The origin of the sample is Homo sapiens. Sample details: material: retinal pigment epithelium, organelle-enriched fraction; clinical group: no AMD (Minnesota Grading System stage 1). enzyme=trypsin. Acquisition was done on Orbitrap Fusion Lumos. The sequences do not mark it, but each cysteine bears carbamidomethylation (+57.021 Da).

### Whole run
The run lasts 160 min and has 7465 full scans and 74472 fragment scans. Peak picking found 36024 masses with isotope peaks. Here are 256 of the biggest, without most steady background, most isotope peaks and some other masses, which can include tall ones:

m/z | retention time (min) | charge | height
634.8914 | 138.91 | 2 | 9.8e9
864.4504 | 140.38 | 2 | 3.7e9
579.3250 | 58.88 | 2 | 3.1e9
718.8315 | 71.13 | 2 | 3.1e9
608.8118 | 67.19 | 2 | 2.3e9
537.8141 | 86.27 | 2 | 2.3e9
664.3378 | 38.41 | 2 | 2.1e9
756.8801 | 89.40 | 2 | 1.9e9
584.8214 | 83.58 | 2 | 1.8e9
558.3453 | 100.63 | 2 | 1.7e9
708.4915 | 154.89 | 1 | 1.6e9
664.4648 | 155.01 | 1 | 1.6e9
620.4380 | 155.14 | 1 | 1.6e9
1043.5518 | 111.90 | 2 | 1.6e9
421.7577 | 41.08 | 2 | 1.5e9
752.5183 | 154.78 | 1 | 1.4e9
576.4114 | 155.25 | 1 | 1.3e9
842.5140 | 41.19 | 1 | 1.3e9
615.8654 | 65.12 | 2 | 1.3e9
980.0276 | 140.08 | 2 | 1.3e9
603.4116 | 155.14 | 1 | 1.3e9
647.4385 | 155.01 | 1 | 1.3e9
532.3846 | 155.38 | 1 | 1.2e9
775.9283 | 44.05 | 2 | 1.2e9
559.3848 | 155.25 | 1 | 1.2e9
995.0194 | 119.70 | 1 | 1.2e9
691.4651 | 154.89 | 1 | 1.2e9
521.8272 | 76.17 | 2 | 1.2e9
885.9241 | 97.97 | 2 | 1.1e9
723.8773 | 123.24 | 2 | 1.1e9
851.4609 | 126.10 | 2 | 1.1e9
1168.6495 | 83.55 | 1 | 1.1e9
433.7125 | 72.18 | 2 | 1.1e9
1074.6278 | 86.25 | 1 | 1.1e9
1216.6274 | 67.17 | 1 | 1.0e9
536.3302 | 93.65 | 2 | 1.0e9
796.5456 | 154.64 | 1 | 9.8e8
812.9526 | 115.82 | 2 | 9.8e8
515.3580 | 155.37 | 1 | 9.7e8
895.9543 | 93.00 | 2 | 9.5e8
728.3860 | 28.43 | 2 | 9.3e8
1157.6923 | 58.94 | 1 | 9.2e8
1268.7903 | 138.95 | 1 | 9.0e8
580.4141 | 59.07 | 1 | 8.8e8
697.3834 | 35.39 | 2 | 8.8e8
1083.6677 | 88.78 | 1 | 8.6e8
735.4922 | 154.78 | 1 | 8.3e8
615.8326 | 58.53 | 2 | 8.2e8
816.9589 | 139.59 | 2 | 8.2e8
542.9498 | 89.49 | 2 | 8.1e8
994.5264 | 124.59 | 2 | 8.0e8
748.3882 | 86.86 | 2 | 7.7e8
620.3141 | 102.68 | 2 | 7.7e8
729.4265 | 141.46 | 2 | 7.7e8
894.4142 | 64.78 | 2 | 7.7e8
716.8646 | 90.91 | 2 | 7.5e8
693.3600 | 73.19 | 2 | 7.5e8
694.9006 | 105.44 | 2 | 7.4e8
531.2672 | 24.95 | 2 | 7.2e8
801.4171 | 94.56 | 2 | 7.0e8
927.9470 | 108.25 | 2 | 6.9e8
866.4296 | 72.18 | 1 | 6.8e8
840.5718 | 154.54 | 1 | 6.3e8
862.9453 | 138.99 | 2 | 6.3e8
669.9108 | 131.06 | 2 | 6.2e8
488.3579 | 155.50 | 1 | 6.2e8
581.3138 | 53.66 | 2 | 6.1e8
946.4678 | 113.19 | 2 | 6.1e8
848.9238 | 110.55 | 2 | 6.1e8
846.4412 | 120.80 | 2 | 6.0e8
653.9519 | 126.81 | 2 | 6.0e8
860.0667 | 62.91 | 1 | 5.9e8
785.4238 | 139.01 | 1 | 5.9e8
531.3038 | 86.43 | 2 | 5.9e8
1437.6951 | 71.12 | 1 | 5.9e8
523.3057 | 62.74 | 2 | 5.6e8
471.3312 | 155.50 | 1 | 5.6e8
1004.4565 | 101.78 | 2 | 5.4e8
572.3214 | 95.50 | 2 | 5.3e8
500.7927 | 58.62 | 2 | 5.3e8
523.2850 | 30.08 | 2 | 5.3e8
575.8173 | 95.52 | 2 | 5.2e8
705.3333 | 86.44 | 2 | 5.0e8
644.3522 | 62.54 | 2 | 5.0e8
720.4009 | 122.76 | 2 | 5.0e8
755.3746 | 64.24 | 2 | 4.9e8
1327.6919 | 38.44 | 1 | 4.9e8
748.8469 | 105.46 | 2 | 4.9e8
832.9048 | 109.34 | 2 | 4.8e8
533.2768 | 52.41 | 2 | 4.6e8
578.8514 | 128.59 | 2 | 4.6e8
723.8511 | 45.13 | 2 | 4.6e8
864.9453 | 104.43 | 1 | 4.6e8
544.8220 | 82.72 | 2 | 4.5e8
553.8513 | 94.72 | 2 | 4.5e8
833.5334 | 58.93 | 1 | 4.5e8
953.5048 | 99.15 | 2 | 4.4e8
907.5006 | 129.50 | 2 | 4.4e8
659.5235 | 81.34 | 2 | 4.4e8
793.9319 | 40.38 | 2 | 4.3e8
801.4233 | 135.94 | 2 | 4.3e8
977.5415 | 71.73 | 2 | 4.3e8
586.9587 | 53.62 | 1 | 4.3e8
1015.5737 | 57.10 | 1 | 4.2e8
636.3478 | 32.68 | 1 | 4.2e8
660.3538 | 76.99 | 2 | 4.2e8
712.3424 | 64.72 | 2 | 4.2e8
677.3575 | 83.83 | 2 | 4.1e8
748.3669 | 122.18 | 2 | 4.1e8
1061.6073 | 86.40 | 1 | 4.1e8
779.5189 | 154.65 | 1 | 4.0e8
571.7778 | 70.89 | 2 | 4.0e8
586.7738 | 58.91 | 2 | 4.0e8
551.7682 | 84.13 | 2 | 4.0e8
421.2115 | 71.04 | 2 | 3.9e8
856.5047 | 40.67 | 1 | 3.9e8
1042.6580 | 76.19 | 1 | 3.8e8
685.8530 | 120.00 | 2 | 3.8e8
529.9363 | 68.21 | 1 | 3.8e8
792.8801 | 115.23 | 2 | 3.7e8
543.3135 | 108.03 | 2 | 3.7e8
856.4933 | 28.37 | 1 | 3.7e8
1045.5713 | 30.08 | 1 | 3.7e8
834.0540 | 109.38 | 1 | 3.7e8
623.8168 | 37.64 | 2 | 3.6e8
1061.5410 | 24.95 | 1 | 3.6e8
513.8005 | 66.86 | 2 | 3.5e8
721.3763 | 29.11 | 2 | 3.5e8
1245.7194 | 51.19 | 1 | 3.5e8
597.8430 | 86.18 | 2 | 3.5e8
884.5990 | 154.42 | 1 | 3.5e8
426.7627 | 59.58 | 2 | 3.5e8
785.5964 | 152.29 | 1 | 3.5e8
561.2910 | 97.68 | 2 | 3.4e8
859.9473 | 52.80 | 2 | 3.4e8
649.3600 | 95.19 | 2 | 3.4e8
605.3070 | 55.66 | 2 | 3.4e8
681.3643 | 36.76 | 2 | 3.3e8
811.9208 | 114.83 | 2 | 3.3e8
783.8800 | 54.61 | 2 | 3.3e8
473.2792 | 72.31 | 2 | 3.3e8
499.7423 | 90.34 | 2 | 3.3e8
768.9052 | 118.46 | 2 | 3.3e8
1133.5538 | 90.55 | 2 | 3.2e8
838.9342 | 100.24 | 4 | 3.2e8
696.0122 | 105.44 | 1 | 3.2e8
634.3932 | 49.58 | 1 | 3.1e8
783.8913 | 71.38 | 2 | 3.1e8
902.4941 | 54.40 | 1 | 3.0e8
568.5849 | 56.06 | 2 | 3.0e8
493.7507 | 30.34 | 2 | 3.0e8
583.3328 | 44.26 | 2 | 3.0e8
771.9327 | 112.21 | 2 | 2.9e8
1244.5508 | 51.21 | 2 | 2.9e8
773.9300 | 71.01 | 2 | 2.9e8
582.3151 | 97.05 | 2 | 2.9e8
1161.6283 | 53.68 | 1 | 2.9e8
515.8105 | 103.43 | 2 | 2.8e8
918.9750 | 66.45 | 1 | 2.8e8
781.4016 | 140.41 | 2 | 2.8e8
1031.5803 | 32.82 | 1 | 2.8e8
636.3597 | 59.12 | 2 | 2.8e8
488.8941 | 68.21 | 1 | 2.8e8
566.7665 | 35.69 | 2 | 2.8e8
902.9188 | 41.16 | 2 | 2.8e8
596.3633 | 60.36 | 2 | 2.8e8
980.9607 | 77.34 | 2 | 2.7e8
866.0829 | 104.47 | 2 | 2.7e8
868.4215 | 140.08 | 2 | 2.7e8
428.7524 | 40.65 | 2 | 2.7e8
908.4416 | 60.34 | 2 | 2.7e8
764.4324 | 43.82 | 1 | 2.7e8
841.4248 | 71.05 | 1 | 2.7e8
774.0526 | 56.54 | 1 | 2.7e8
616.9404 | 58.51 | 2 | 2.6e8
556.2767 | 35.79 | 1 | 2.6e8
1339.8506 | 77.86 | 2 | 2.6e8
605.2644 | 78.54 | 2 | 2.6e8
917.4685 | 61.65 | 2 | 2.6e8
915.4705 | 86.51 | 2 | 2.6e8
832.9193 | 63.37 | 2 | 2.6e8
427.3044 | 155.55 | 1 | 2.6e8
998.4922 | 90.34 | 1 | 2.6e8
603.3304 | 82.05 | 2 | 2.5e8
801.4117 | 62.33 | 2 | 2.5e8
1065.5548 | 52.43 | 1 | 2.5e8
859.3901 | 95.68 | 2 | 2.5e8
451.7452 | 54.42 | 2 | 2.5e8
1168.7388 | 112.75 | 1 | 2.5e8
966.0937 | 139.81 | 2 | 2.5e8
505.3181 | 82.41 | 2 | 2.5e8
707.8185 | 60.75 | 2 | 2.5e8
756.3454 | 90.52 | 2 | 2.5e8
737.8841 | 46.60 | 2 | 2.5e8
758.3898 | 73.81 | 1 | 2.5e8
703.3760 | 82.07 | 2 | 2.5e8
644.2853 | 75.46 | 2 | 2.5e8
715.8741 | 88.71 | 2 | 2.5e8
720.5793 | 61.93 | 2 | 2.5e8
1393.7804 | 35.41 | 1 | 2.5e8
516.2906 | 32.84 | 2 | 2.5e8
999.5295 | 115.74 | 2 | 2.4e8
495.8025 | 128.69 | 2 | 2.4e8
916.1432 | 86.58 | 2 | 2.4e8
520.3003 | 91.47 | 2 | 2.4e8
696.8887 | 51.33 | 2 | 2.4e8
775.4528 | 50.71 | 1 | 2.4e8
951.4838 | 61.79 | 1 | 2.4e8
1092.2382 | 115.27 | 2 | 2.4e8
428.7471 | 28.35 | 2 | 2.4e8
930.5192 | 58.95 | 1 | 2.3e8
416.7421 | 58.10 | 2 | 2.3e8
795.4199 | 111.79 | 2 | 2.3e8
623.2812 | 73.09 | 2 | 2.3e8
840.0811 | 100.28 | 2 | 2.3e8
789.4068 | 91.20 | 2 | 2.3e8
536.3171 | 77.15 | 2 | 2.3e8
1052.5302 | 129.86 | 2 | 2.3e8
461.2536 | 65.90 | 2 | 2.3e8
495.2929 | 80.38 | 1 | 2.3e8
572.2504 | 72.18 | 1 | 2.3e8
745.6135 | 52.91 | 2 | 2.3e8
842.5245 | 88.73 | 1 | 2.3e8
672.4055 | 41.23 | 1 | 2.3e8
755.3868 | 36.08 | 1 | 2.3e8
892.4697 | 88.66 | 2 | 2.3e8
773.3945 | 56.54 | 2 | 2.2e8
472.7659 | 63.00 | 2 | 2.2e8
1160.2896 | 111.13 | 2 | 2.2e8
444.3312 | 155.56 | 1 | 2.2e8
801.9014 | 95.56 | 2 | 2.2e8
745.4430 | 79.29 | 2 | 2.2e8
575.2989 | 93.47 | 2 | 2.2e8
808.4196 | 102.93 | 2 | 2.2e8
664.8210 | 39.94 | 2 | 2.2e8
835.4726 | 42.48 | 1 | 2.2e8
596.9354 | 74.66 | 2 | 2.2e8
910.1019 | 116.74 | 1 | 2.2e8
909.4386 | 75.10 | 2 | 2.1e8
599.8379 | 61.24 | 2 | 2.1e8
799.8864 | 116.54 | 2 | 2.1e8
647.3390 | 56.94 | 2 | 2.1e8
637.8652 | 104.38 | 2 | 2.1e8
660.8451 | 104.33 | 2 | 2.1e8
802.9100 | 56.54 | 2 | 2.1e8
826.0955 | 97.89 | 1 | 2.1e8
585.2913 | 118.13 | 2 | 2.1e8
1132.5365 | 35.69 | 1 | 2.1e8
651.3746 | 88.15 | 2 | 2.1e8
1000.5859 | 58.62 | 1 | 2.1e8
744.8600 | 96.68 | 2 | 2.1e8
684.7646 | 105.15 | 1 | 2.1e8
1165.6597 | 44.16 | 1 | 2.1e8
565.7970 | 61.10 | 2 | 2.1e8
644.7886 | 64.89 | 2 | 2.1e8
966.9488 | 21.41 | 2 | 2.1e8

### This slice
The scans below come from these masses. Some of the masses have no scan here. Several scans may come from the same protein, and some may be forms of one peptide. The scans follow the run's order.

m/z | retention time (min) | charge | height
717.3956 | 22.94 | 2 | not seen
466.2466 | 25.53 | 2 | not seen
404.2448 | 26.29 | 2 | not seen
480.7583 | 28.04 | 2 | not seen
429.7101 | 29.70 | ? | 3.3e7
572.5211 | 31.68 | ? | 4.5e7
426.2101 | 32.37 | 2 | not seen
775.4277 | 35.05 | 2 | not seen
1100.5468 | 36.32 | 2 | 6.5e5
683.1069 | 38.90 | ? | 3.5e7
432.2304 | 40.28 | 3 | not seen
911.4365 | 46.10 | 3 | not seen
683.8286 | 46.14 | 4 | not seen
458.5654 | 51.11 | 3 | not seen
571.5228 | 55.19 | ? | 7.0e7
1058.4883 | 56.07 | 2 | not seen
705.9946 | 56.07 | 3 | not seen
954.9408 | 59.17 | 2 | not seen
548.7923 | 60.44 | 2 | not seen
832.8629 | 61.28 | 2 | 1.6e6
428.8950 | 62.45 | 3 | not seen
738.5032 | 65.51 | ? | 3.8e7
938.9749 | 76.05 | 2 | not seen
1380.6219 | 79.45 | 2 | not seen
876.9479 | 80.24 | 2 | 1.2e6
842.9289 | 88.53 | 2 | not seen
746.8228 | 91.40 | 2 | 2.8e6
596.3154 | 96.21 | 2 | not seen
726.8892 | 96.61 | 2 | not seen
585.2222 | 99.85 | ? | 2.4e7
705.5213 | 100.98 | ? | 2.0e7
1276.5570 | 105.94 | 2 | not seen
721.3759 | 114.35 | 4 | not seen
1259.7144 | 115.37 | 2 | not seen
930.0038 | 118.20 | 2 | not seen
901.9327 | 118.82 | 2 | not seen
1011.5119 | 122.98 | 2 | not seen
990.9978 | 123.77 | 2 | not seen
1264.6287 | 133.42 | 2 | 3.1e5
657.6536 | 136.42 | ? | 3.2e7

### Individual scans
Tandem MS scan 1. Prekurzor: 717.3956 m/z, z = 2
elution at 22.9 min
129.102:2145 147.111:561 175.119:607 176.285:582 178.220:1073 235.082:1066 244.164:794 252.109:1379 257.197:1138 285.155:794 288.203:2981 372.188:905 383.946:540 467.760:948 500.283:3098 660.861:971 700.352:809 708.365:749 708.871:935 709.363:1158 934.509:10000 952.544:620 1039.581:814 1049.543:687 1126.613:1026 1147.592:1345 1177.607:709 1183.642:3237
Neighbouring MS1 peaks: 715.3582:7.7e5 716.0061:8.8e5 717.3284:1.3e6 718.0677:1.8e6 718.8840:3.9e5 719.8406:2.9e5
Top candidate: KKQDPPVTHDLR (fairly confident)
Protein: DnaJ homolog subfamily B member 1 (DNAJB1, P25685)
Assigned peaks: 175.119: y1 | 257.197: b2 | 288.203: y2 | 372.188: internal KQD | 467.760: y8++ | 500.283: b4 | 934.509: y8 | 1049.543: y9 | 1177.607: y10

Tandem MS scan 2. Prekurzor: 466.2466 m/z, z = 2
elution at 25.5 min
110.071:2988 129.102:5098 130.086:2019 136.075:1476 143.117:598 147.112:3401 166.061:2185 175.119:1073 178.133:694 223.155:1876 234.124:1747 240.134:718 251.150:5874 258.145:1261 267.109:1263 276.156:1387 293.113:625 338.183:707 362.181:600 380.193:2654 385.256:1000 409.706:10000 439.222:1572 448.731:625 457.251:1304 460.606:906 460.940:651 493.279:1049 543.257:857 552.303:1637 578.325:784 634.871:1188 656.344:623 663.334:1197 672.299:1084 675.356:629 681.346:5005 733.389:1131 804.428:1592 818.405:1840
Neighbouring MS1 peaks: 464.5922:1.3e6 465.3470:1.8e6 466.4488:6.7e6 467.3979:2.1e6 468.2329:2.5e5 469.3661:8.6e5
Top candidate: LHELYEK (confident)
Protein: Patatin-like phospholipase domain-containing protein 6 (PNPLA6, Q8IY17)
Assigned peaks: 110.071: H immonium | 129.102: y1-H2O | 130.086: y1-NH3 | 136.075: Y immonium | 147.112: y1 | 223.155: a2 | 251.150: b2 | 258.145: y2-H2O | 267.109: internal HE | 276.156: y2 | 293.113: internal YE | 362.181: b3-H2O | 380.193: b3 | 409.706: y6++ | 439.222: y3 | 493.279: b4 | 543.257: internal HELY | 552.303: y4 | 656.344: b5 | 663.334: y5-H2O | 681.346: y5 | 818.405: y6

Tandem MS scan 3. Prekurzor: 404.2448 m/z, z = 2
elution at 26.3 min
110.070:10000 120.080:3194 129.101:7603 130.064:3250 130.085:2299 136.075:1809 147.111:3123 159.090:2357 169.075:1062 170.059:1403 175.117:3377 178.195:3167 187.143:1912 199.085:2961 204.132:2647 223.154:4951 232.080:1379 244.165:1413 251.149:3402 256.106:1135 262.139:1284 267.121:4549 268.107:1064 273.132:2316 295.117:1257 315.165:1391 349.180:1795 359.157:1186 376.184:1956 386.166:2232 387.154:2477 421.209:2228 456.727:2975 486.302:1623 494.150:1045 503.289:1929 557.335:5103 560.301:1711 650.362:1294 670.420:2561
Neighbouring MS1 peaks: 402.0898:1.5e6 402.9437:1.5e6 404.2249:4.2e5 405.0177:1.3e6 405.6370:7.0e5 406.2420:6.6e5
Top candidate: HLAPTIR (fairly confident)
Protein: Ral guanine nucleotide dissociation stimulator-like 1 (RGL1, Q9NZL6) (or a close relative)
Assigned peaks: 110.070: H immonium | 175.117: y1 | 223.154: a2 | 251.149: b2 | 486.302: y4 | 557.335: y5 | 670.420: y6

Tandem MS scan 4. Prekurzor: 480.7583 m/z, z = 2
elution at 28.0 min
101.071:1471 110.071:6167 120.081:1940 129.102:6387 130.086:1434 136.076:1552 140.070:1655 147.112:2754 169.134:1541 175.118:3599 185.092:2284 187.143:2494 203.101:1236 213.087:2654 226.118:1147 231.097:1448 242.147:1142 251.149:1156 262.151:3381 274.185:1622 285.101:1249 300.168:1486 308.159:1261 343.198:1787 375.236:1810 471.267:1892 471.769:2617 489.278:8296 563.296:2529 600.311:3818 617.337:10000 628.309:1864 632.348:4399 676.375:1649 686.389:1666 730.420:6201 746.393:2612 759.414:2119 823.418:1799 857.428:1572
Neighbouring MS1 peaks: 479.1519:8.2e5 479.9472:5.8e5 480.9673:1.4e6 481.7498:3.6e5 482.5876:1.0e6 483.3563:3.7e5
Top candidate: ETIQNLSR (confident)
Protein: Thyroid receptor-interacting protein 11 (TRIP11, Q15643)
Assigned peaks: 101.071: Q immonium | 175.118: y1 | 203.101: a2 | 213.087: b2-H2O | 231.097: b2 | 262.151: y2 | 300.168: y5-H2O++ | 343.198: internal TIQ | 375.236: y3 | 471.267: y4-H2O | 489.278: y4 | 600.311: y5-NH3 | 617.337: y5 | 730.420: y6

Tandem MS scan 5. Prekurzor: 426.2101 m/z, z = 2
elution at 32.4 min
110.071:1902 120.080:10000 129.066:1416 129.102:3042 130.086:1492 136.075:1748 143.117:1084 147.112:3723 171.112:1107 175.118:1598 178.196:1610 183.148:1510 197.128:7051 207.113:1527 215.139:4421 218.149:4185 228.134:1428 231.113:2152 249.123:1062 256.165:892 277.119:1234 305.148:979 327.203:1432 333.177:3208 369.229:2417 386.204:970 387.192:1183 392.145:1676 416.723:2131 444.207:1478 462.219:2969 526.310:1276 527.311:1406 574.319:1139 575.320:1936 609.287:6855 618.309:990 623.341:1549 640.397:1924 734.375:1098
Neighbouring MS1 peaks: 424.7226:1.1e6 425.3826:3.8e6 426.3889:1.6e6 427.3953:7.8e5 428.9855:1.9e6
Top candidate: EIFEDAK (confident)
Protein: Collectin-12 (COLEC12, Q5KU26)
Assigned peaks: 120.080: F immonium | 129.102: y1-H2O | 130.086: y1-NH3 | 147.112: y1 | 215.139: a2 | 218.149: y2 | 249.123: internal FE-CO | 277.119: internal FE | 305.148: y5++ | 333.177: y3 | 392.145: internal FED | 444.207: y4-H2O | 462.219: y4 | 609.287: y5

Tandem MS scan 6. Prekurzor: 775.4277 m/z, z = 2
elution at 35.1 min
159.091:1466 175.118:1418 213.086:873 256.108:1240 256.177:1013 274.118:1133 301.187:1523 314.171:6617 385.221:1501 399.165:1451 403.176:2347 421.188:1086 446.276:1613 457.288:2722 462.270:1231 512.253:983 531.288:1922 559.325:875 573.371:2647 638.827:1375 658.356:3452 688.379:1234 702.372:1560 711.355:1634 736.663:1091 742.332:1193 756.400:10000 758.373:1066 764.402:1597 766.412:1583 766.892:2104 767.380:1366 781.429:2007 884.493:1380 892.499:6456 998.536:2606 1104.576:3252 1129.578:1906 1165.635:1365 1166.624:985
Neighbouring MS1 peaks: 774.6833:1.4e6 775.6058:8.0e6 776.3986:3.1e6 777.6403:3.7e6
Top candidate: VREPPNAKPDWLK (confident)
Protein: NADH dehydrogenase [ubiquinone] 1 subunit C1, mitochondrial (NDUFC1, O43677)
Assigned peaks: 159.091: W immonium | 256.177: b2 | 385.221: b3 | 399.165: internal PDW | 446.276: y3 | 512.253: internal PDWL | 658.356: y5 | 702.372: b12++ | 764.402: b7 | 766.412: p-H2O++ | 892.499: b8 | 1104.576: b10 | 1165.635: y10

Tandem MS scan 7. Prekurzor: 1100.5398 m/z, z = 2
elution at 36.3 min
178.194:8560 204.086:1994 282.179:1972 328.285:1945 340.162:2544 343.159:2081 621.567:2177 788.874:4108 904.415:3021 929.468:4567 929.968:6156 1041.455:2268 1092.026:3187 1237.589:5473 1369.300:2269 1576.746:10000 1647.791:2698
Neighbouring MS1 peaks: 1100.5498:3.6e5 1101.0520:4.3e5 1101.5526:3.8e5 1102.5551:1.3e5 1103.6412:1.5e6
Top candidate: EGGVPLAPNQPVHGTQADQER (fairly confident)
Protein: Autophagy-related protein 13 (ATG13, O75143)
Assigned peaks: 282.179: internal PLA | 340.162: internal PNQ | 343.159: b4 | 788.874: y14++ | 904.415: y8 | 929.468: y17++ | 929.968: y17++ isotope | 1041.455: y9 | 1092.026: p-NH3++ | 1237.589: y11 | 1576.746: y14 | 1647.791: y15

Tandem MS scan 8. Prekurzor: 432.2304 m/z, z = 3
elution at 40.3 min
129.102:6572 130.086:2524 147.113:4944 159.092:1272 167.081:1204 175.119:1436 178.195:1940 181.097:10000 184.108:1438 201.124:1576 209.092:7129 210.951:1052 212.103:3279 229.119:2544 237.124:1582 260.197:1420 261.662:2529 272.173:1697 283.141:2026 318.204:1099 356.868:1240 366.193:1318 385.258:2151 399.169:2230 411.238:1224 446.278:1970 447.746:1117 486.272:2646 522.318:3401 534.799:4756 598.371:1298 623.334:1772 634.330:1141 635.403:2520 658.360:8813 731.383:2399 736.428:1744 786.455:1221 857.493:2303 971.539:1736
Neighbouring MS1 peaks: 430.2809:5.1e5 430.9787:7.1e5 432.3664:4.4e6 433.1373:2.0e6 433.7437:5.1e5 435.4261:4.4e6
Top candidate: EPPNAKPDWLK (confident)
Protein: NADH dehydrogenase [ubiquinone] 1 subunit C1, mitochondrial (NDUFC1, O43677)
Assigned peaks: 129.102: y1-H2O | 130.086: y1-NH3 | 147.113: y1 | 159.092: W immonium | 209.092: b2-H2O | 260.197: y2 | 283.141: internal PNA | 356.868: y9+++ | 399.169: internal PDW | 411.238: internal PNAK | 446.278: y3 | 486.272: y8++ | 534.799: y9++ | 658.360: y5 | 786.455: y6 | 857.493: y7 | 971.539: y8

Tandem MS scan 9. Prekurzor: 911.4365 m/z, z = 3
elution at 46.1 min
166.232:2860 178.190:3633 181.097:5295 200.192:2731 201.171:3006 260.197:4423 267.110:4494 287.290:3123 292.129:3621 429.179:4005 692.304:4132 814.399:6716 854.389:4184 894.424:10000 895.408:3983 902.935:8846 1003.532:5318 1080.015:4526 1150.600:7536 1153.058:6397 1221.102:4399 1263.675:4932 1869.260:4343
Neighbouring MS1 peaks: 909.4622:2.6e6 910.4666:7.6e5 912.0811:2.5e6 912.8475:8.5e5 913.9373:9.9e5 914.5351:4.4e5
Top candidate: YQHEQMNATHTQLFLEKDEEIK (tentative)
Protein: Thyroid receptor-interacting protein 11 (TRIP11, Q15643), if the peptide is right
Assigned peaks: 260.197: y2 | 292.129: b2 | 814.399: y20+++ | 1003.532: y8 | 1150.600: y9 | 1221.102: y20++ | 1263.675: y10

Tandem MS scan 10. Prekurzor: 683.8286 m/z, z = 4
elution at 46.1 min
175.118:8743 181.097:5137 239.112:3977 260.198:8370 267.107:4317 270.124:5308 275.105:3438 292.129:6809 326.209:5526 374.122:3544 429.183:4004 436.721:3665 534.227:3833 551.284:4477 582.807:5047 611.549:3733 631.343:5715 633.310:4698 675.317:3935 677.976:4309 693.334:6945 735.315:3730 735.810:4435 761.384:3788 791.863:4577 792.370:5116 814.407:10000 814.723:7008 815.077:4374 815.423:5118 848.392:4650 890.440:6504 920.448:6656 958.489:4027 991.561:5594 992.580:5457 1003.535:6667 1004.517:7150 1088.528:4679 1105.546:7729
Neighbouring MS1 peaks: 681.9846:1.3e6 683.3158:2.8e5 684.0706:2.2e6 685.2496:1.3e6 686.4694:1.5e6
Top candidate: YQHEQMNATHTQLFLEKDEEIK (fairly confident)
Protein: Thyroid receptor-interacting protein 11 (TRIP11, Q15643)
Assigned peaks: 260.198: y2 | 275.105: b2-NH3 | 292.129: b2 | 374.122: internal DEE | 429.183: b3 | 436.721: y7-H2O++ | 633.310: y5 | 735.315: b12++ | 735.810: b12++ isotope | 791.863: b13++ | 792.370: b13++ isotope | 814.407: y20+++ | 815.423: y13++ | 890.440: y7 | 958.489: y16++ | 1003.535: y8

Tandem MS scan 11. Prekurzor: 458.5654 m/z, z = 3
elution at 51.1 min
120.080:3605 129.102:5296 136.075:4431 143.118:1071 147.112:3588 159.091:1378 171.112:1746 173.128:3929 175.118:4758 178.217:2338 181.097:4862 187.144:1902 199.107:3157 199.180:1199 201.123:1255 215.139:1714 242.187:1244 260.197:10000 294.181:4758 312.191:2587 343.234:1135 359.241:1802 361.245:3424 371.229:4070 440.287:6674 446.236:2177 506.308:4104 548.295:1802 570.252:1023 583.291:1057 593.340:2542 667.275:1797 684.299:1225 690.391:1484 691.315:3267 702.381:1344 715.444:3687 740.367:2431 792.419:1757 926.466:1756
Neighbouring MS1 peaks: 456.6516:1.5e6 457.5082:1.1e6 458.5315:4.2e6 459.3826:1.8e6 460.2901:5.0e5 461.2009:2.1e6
Top candidate: KYDYNPSFAIR (confident)
Protein: 5'-nucleotidase domain-containing protein 2 (NT5DC2, Q9H857)
Assigned peaks: 120.080: F immonium | 136.075: Y immonium | 175.118: y1 | 359.241: y3 | 506.308: y4 | 570.252: b4 | 593.340: y5 | 667.275: b5-NH3 | 684.299: b5 | 690.391: y6

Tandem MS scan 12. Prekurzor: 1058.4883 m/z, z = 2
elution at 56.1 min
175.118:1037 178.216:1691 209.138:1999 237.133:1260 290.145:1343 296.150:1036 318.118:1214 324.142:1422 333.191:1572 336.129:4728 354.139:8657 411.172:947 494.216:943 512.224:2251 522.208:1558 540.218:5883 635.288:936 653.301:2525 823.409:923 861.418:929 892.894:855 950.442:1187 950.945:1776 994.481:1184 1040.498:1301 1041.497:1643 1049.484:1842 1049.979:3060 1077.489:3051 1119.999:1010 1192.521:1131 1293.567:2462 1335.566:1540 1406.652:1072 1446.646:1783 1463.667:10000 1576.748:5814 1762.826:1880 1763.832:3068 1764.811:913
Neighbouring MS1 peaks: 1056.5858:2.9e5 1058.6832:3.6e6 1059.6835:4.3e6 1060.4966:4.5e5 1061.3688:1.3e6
Top candidate: ESHWIGLTDSERENEWK (confident)
Protein: Collectin-12 (COLEC12, Q5KU26)
Assigned peaks: 296.150: internal HW-CO | 324.142: internal HW | 333.191: y2 | 336.129: b3-H2O | 354.139: b3 | 512.224: a4 | 522.208: b4-H2O | 540.218: b4 | 635.288: b5-H2O | 653.301: b5 | 823.409: b7 | 861.418: y6 | 950.442: y15++ | 950.945: y15++ isotope | 1049.484: p-H2O++ | 1049.979: p-NH3++ | 1077.489: y8 | 1192.521: y9 | 1293.567: y10 | 1406.652: y11 | 1446.646: y12-NH3 | 1463.667: y12 | 1576.748: y13 | 1762.826: y14 | 1763.832: y14 isotope

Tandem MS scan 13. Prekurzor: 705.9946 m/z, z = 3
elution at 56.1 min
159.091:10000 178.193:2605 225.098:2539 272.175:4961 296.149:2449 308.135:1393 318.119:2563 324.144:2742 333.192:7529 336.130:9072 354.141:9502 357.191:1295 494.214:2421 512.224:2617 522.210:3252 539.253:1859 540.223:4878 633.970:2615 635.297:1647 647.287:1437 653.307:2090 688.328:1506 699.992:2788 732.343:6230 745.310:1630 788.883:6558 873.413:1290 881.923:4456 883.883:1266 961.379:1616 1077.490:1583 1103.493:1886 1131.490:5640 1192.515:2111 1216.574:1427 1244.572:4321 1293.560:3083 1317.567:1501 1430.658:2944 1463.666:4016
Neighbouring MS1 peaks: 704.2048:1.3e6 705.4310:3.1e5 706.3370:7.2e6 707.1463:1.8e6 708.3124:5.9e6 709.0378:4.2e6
The same neutral mass as scan 12, at another charge and at about the same time. The peaks in common include scan 12's b3, b4, b5, y2, y8, y9, y10 and y12.
Top candidate: ESHWIGLTDSERENEWK (fairly confident)
Protein: Collectin-12 (COLEC12, Q5KU26)
Assigned peaks: 159.091: W immonium | 225.098: internal SH | 296.149: internal HW-CO | 324.144: internal HW | 333.192: y2 | 336.130: b3-H2O | 354.141: b3 | 357.191: internal WIG | 512.224: a4 | 522.210: b4-H2O | 539.253: y8++ | 540.223: b4 | 633.970: y15+++ | 635.297: b5-H2O | 647.287: y10++ | 653.307: b5 | 699.992: p-H2O+++ | 732.343: y12++ | 788.883: y13++ | 873.413: y14-NH3++ | 881.923: y14++ | 883.883: b15-NH3++ | 1077.490: y8 | 1192.515: y9 | 1293.560: y10 | 1463.666: y12

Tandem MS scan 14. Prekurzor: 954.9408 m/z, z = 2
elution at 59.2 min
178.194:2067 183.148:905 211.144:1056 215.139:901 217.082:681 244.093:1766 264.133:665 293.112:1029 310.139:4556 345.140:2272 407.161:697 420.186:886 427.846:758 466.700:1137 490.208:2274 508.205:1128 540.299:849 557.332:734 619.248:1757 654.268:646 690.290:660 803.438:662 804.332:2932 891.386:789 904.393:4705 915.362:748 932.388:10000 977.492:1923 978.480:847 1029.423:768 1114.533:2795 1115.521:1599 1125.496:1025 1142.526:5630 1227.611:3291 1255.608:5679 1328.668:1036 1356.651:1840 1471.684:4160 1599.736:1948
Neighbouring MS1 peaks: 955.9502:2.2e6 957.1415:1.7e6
Top candidate: RSMDEANQPLLTDQYQ (confident)
Protein: 5,6-dihydroxyindole-2-carboxylic acid oxidase (TYRP1, P17643)
Assigned peaks: 183.148: internal PL-CO | 211.144: internal PL | 215.139: internal LT | 217.082: internal TD | 244.093: internal DQ | 293.112: y2-NH3 | 310.139: y2 | 345.140: internal TDQ | 420.186: y3-H2O | 466.700: b8++ | 490.208: b4 | 508.205: internal TDQY | 540.299: internal PLLTD | 619.248: b5 | 654.268: y5 | 690.290: b6 | 804.332: b7 | 904.393: a8 | 915.362: b8-NH3 | 932.388: b8 | 977.492: y8 | 1114.533: a10 | 1125.496: b10-NH3 | 1142.526: b10 | 1227.611: a11 | 1255.608: b11 | 1328.668: a12 | 1356.651: b12 | 1471.684: b13 | 1599.736: b14

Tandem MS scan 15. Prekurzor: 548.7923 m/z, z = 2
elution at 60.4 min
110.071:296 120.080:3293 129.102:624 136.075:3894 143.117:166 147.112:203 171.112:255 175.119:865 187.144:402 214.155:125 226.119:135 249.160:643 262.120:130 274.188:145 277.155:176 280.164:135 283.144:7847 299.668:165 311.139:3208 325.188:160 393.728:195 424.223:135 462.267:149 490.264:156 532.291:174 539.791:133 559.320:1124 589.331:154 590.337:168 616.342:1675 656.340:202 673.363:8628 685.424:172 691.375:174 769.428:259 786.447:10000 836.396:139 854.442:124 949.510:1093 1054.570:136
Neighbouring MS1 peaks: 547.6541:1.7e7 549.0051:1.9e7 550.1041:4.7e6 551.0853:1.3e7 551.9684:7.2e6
Top candidate: FYPVQISSR (confident)
Protein: Transmembrane protease serine 9 (TMPRSS9, Q7Z410)
Assigned peaks: 120.080: F immonium | 136.075: Y immonium | 175.119: y1 | 283.144: a2 | 311.139: b2 | 325.188: internal PVQ | 393.728: y7++ | 462.267: y4 | 539.791: p-H2O++ | 769.428: y7-NH3 | 786.447: y7 | 949.510: y8

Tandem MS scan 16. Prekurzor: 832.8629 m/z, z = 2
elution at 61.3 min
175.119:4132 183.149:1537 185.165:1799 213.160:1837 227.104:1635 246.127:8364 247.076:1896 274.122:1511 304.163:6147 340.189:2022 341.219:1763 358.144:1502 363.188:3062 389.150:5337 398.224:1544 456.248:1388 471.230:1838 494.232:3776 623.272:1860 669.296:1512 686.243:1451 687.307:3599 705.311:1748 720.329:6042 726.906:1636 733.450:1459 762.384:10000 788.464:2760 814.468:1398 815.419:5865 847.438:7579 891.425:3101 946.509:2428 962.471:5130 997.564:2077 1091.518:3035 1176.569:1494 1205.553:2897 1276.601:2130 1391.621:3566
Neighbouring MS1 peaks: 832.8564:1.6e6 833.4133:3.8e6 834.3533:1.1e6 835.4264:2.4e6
Top candidate: CLDANEAEPVFDER (confident)
Protein: Anion exchange protein 2 (SLC4A2, P04920)
Assigned peaks: 175.119: y1 | 227.104: internal EP | 246.127: a2 | 274.122: b2 | 304.163: y2 | 389.150: b3 | 686.243: b6-NH3 | 687.307: y12-H2O++ | 762.384: y6 | 891.425: y7 | 962.471: y8 | 1091.518: y9 | 1205.553: y10 | 1276.601: y11 | 1391.621: y12

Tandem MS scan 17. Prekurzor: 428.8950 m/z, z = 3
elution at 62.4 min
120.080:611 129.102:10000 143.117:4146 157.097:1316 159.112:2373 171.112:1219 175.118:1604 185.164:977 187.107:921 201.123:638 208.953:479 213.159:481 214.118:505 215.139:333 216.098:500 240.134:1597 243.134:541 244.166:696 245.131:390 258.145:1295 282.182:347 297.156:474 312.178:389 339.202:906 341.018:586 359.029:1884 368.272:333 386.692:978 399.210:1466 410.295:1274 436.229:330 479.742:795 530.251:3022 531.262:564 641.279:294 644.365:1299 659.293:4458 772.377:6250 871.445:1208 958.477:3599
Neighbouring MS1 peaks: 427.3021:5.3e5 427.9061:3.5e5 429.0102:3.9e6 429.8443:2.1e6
Top candidate: GVGISVLEMSHR (confident)
Protein: Phosphoserine aminotransferase (PSAT1, Q9Y617)
Assigned peaks: 129.102: a2 | 143.117: internal GI-CO | 157.097: b2 | 159.112: internal SV-CO | 171.112: internal GI | 175.118: y1 | 185.164: internal VL-CO | 187.107: internal SV | 201.123: internal IS | 213.159: internal VL | 214.118: b3 | 215.139: internal LE-CO | 240.134: internal GIS-H2O | 243.134: internal LE | 258.145: internal GIS | 312.178: y2 | 386.692: y6++ | 399.210: y3 | 436.229: y7++ | 479.742: y8++ | 530.251: y4 | 641.279: y5-H2O | 659.293: y5 | 772.377: y6 | 871.445: y7 | 958.477: y8

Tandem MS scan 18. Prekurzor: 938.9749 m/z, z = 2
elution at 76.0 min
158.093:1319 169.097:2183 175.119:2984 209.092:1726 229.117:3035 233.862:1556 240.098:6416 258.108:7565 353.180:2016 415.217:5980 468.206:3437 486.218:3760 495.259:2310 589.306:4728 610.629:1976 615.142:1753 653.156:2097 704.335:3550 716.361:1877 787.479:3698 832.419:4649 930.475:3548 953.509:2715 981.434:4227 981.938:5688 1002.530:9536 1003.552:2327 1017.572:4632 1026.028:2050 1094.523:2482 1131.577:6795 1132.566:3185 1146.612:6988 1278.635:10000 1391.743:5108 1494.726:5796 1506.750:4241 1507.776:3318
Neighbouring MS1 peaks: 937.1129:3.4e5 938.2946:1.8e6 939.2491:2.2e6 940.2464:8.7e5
Top candidate: EQIDIFEGIKDSQAQR (confident)
Protein: Succinate--CoA ligase [GDP-forming] subunit beta, mitochondrial (SUCLG2, Q96I99)
Assigned peaks: 158.093: y1-NH3 | 175.119: y1 | 229.117: internal ID | 240.098: b2-H2O | 258.108: b2 | 353.180: b3-H2O | 468.206: b4-H2O | 486.218: b4 | 589.306: y5 | 704.335: y6 | 832.419: y7 | 930.475: p-NH3++ | 1002.530: y9 | 1131.577: y10 | 1278.635: y11 | 1391.743: y12 | 1506.750: y13

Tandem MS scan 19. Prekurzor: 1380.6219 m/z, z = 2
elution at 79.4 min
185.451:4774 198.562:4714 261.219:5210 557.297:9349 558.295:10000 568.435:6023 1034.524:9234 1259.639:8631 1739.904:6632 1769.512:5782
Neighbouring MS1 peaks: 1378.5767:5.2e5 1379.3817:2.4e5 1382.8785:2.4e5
Top candidate: ELGPCGGEACGPDLSGPAPASGSPYLSR picked at isotope +1 (tentative)
Protein: Serine/threonine-protein kinase LMTK2 (LMTK2, Q8IWU2), if the peptide is right
Assigned peaks: 1034.524: y10 | 1259.639: y13

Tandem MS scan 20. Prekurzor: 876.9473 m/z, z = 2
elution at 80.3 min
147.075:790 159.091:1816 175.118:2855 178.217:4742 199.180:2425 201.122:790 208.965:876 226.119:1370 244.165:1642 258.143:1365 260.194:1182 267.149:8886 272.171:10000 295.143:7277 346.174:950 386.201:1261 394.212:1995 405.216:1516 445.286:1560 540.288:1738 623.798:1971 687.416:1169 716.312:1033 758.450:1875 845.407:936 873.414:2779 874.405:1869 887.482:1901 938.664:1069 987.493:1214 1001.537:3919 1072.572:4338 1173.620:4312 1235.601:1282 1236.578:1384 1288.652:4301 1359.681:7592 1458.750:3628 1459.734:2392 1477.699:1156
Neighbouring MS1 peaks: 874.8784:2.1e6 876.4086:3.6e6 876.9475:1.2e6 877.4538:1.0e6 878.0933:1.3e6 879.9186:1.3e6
Top candidate: FFVADTANEALEAAKR (confident)
Protein: Succinate--CoA ligase [GDP-forming] subunit beta, mitochondrial (SUCLG2, Q96I99)
Assigned peaks: 175.118: y1 | 267.149: a2 | 295.143: b2 | 394.212: b3 | 445.286: y4 | 687.416: y6 | 758.450: y7 | 1001.537: y9 | 1072.572: y10 | 1173.620: y11 | 1288.652: y12 | 1359.681: y13 | 1458.750: y14

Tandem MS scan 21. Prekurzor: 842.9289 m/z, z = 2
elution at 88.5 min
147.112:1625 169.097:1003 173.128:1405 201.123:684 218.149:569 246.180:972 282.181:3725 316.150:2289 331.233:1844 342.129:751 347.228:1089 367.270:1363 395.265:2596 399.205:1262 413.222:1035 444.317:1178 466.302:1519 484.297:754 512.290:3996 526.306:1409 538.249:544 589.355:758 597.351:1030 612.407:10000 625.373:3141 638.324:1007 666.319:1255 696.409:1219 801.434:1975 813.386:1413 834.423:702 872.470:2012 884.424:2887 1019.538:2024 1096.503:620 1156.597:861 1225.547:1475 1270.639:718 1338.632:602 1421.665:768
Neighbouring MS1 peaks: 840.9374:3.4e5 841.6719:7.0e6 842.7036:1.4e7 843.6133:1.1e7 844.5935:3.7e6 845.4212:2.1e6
Top candidate: unknown

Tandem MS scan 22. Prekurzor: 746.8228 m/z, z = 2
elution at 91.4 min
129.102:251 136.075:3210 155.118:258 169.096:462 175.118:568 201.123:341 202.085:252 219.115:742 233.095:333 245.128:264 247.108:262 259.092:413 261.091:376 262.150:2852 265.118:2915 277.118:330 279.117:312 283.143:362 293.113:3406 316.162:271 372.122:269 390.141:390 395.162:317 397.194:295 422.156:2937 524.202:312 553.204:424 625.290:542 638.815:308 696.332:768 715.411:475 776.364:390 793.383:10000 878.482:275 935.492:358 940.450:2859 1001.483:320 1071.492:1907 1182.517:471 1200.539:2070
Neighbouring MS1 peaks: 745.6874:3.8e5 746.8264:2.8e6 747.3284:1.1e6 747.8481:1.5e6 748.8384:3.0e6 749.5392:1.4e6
Top candidate: YEEMFPAFTDSR (confident)
Protein: Beta-soluble NSF attachment protein (NAPB, Q9H115)
Assigned peaks: 136.075: Y immonium | 169.096: internal PA | 175.118: y1 | 233.095: internal EM-CO | 245.128: internal FP | 259.092: internal EE | 261.091: internal EM | 262.150: y2 | 265.118: a2 | 279.117: internal MF | 293.113: b2 | 397.194: y7++ | 422.156: b3 | 625.290: y5 | 696.332: y6 | 793.383: y7 | 940.450: y8 | 1071.492: y9 | 1182.517: y10-H2O | 1200.539: y10

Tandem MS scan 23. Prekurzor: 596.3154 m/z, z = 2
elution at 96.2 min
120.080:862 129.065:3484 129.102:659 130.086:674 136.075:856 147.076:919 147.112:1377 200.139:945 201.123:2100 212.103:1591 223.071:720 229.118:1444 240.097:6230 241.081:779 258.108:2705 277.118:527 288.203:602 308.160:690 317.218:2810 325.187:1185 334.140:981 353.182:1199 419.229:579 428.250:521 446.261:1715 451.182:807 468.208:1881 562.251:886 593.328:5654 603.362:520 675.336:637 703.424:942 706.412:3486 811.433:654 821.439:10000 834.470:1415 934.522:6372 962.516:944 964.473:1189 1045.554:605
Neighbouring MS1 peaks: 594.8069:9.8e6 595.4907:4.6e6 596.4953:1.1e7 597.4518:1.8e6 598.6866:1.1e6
Compared with scan 18, this peptide measures about 685.32 Da lighter. The peaks in common include that scan's b2. Shifted by that mass: that scan's y9 to 317.218 (y3 here), y10 to 446.261 (y4 here), y11 to 593.328 (y5 here), y12 to 706.412 (y6 here), y13 to 821.439 (y7 here).
Top candidate: EQIDIFEGIK (confident)
Protein: Succinate--CoA ligase [GDP-forming] subunit beta, mitochondrial (SUCLG2, Q96I99)
Assigned peaks: 120.080: F immonium | 129.102: y1-H2O | 130.086: y1-NH3 | 147.112: y1 | 201.123: internal ID-CO | 229.118: internal ID | 240.097: b2-H2O | 241.081: b2-NH3 | 258.108: b2 | 277.118: internal FE | 317.218: y3 | 334.140: internal FEG | 353.182: b3-H2O | 428.250: y4-H2O | 446.261: y4 | 468.208: b4-H2O | 593.328: y5 | 706.412: y6 | 821.439: y7 | 934.522: y8 | 1045.554: y9-NH3

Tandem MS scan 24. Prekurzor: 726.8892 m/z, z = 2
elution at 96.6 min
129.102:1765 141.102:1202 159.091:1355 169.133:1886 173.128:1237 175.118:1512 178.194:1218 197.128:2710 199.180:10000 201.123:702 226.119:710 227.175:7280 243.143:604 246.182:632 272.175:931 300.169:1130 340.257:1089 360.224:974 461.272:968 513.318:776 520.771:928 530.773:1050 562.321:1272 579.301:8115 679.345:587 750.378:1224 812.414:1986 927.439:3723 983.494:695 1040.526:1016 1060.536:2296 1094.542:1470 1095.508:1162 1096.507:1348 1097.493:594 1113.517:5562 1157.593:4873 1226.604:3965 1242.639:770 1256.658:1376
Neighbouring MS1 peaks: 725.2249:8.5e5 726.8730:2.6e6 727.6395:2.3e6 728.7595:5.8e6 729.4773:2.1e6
Top candidate: LIIWDSYTTNKV (confident)
Protein: Guanine nucleotide-binding protein G(I)/G(S)/G(T) subunit beta-1 (GNB1, P62873) (or a close relative)
Assigned peaks: 159.091: W immonium | 199.180: a2 | 227.175: b2 | 243.143: internal NK | 246.182: y2 | 272.175: internal IW-CO | 300.169: internal IW | 340.257: b3 | 360.224: y3 | 461.272: y4 | 562.321: y5 | 812.414: y7 | 927.439: y8 | 1095.508: y9-H2O | 1096.507: y9-NH3 | 1113.517: y9 | 1226.604: y10

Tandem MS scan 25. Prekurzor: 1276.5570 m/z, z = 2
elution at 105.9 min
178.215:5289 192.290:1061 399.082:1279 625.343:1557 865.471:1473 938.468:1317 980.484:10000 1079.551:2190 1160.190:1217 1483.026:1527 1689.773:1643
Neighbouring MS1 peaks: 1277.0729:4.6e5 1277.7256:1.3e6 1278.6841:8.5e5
Top candidate: LFPEFDDSDYDEVPEEGPGAPAR (tentative)
Protein: Arf-GAP with Rho-GAP domain, ANK repeat and PH domain-containing protein 1 (ARAP1, Q96P48), if the peptide is right
Assigned peaks: 625.343: y7 | 980.484: y10 | 1079.551: y11

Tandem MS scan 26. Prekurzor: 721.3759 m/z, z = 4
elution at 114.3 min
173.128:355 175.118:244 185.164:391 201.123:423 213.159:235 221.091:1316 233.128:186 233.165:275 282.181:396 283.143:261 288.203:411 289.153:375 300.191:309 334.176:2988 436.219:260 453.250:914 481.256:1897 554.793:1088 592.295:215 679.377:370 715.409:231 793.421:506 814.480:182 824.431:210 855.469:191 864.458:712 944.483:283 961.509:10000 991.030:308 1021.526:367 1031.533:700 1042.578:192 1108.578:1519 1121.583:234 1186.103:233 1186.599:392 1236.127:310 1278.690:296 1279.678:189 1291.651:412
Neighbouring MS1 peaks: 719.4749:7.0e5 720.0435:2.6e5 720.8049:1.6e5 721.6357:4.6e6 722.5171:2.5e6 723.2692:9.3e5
Top candidate: unidentified

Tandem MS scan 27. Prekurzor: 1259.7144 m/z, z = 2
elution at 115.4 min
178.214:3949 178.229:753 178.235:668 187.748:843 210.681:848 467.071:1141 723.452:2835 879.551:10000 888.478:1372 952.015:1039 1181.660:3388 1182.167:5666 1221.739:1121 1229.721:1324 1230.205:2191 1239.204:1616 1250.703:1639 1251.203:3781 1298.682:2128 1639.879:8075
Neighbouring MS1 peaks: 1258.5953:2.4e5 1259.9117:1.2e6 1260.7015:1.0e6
Top candidate: NVFIIGATNRPDIIDPAILRPGR (tentative)
Protein: Transitional endoplasmic reticulum ATPase (VCP, P55072), if the peptide is right
Assigned peaks: 879.551: y8 | 952.015: b18-H2O++ | 1250.703: p-H2O++ | 1251.203: p-NH3++ | 1298.682: b12 | 1639.879: b15

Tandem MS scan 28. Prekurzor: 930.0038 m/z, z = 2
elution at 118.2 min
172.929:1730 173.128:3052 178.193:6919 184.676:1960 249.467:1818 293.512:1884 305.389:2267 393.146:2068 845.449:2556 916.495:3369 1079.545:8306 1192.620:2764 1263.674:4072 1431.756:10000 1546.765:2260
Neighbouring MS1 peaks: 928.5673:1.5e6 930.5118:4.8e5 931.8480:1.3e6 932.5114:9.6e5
Top candidate: SLLNPAAIYANNEISLR (fairly confident)
Protein: 5'-nucleotidase domain-containing protein 2 (NT5DC2, Q9H857)
Assigned peaks: 173.128: a2 | 845.449: y7 | 916.495: y8 | 1079.545: y9 | 1192.620: y10 | 1263.674: y11 | 1431.756: y13

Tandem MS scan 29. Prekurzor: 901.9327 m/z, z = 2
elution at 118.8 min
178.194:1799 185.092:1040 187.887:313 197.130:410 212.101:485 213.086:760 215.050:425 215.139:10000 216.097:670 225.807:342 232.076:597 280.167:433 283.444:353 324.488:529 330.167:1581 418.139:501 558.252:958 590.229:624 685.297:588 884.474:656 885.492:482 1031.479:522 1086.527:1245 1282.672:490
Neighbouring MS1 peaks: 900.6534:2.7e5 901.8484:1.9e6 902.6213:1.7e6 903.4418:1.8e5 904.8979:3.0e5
Top candidate: ACADATLSQITNNIDPV (fairly confident)
Protein: Guanine nucleotide-binding protein G(I)/G(S)/G(T) subunit beta-1 (GNB1, P62873)
Assigned peaks: 185.092: internal DP-CO | 197.130: y2-H2O | 213.086: internal DP | 215.139: y2 | 216.097: internal SQ | 232.076: b2 | 330.167: y3 | 418.139: b4 | 590.229: b6 | 685.297: b7-H2O | 1031.479: b10

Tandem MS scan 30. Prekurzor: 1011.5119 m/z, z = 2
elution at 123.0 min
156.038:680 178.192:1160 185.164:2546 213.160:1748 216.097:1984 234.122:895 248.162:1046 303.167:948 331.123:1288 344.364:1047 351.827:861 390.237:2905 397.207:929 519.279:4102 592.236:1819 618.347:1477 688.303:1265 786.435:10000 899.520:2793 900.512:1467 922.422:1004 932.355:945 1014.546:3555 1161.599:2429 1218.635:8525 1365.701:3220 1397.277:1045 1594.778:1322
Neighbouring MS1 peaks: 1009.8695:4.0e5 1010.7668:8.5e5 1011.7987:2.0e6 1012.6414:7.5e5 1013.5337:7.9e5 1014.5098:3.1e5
Top candidate: LVSQDNFGFDLPAVEAATK (confident)
Protein: Spectrin beta chain, non-erythrocytic 1 (SPTBN1, Q01082)
Assigned peaks: 185.164: a2 | 213.160: b2 | 216.097: internal SQ | 248.162: y2 | 331.123: internal SQD | 390.237: y4 | 397.207: internal DLPA | 519.279: y5 | 618.347: y6 | 786.435: y8 | 899.520: y9 | 1014.546: y10 | 1218.635: y12 | 1365.701: y13 | 1594.778: y15

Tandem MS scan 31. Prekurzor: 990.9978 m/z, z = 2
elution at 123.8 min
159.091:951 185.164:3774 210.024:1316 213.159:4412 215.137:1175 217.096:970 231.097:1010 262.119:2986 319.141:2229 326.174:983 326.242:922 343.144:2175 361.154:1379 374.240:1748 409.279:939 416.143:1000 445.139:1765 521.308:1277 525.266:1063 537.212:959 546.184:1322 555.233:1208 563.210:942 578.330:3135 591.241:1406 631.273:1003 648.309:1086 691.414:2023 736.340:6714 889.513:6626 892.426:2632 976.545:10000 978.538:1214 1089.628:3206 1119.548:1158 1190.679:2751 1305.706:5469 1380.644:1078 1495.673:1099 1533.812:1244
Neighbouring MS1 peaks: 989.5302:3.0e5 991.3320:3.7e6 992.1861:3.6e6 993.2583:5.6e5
Top candidate: FNGEDIDTISPTLGFNIK (confident)
Protein: ADP-ribosylation factor-like protein 2 (ARL2, P36404)
Assigned peaks: 215.137: internal TI | 262.119: b2 | 319.141: b3 | 374.240: y3 | 416.143: internal NGED | 521.308: y4 | 546.184: b5-NH3 | 563.210: b5 | 578.330: y5 | 691.414: y6 | 889.513: y8 | 976.545: y9 | 1089.628: y10 | 1190.679: y11 | 1305.706: y12 | 1533.812: y14
Likely interfering peptide: GELWDTCNIGVPWYDR, 2+, precursor 990.95. Ions: 736.340: y5 | 892.426: y7 | 1380.644: y11 | 1495.673: y12

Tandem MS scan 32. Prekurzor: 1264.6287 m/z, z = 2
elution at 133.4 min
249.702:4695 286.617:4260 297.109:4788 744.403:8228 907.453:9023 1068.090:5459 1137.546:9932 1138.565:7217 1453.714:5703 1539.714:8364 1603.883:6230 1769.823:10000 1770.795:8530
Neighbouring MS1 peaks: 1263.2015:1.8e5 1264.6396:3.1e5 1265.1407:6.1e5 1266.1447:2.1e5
Top candidate: TVLANFLTESSDITEYSPTQGVR (tentative)
Protein: Intraflagellar transport protein 22 homolog (IFT22, Q9H7X7), if the peptide is right
Assigned peaks: 744.403: y7 | 907.453: y8 | 1137.546: y10 | 1539.714: y14 | 1769.823: y16

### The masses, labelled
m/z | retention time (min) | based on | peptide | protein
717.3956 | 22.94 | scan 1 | KKQDPPVTHDLR | DNAJB1
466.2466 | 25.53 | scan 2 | LHELYEK | PNPLA6
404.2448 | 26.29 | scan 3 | HLAPTIR | RGL1 (or a close relative)
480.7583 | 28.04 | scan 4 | ETIQNLSR | TRIP11
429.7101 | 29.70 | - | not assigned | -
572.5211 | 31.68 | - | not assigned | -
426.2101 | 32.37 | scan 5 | EIFEDAK | COLEC12
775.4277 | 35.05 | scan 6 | VREPPNAKPDWLK | NDUFC1
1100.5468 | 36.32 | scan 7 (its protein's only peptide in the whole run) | EGGVPLAPNQPVHGTQADQER | ATG13 (rests on one peptide)
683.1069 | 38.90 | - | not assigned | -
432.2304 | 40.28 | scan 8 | EPPNAKPDWLK | NDUFC1
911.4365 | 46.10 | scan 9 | YQHEQMNATHTQLFLEKDEEIK (uncertain) | TRIP11, if the peptide is right
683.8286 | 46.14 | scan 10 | YQHEQMNATHTQLFLEKDEEIK | TRIP11
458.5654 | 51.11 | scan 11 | KYDYNPSFAIR | NT5DC2
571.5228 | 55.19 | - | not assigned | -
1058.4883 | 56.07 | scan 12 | ESHWIGLTDSERENEWK | COLEC12
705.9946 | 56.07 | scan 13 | ESHWIGLTDSERENEWK | COLEC12
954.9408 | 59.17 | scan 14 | RSMDEANQPLLTDQYQ | TYRP1
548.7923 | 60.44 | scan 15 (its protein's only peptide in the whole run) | FYPVQISSR | TMPRSS9 (rests on one peptide)
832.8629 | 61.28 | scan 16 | CLDANEAEPVFDER | SLC4A2
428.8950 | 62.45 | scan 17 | GVGISVLEMSHR | PSAT1
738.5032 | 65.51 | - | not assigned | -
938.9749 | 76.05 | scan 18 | EQIDIFEGIKDSQAQR | SUCLG2
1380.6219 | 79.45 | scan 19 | ELGPCGGEACGPDLSGPAPASGSPYLSR picked at isotope +1 (uncertain) | LMTK2, if the peptide is right
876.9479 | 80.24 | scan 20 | FFVADTANEALEAAKR | SUCLG2
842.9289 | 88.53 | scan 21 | not assigned | -
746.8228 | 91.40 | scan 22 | YEEMFPAFTDSR | NAPB
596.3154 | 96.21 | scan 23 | EQIDIFEGIK | SUCLG2
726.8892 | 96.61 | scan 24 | LIIWDSYTTNKV | GNB1 (or a close relative)
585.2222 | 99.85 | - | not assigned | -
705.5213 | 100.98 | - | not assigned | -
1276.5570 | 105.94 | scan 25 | LFPEFDDSDYDEVPEEGPGAPAR (uncertain) | ARAP1, if the peptide is right
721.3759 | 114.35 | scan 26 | not assigned | -
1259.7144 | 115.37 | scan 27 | NVFIIGATNRPDIIDPAILRPGR (uncertain) | VCP, if the peptide is right
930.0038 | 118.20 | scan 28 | SLLNPAAIYANNEISLR | NT5DC2
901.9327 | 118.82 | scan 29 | ACADATLSQITNNIDPV | GNB1
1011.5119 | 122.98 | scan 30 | LVSQDNFGFDLPAVEAATK | SPTBN1
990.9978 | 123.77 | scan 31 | FNGEDIDTISPTLGFNIK | ARL2
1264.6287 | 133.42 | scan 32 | TVLANFLTESSDITEYSPTQGVR (uncertain) | IFT22, if the peptide is right
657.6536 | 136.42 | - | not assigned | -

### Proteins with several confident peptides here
- Scans 4 and 10: 2 peptides of Thyroid receptor-interacting protein 11 (TRIP11, Q15643). These scans cover residues 945-966 and 1157-1164 of its 1979 residues. Scan 9 may belong here too.
- Scans 5, 12 and 13: 2 peptides of Collectin-12 (COLEC12, Q5KU26). These scans cover residues 626-632 and 662-678 of its 742 residues.
- Scans 6 and 8: 2 peptides of NADH dehydrogenase [ubiquinone] 1 subunit C1, mitochondrial (NDUFC1, O43677). These scans cover residues 31-43 of its 76 residues.
- Scans 11 and 28: 2 peptides of 5'-nucleotidase domain-containing protein 2 (NT5DC2, Q9H857). These scans cover residues 49-65 and 109-119 of its 520 residues.
- Scans 18, 20 and 23: 3 peptides of Succinate--CoA ligase [GDP-forming] subunit beta, mitochondrial (SUCLG2, Q96I99). These scans cover residues 59-74 and 191-206 of its 432 residues.
- Scans 24 and 29: 2 peptides of Guanine nucleotide-binding protein G(I)/G(S)/G(T) subunit beta-1 (GNB1, P62873). These scans cover residues 24-40 and 79-90 of its 340 residues. 1 of the peptides could also come from a close relative.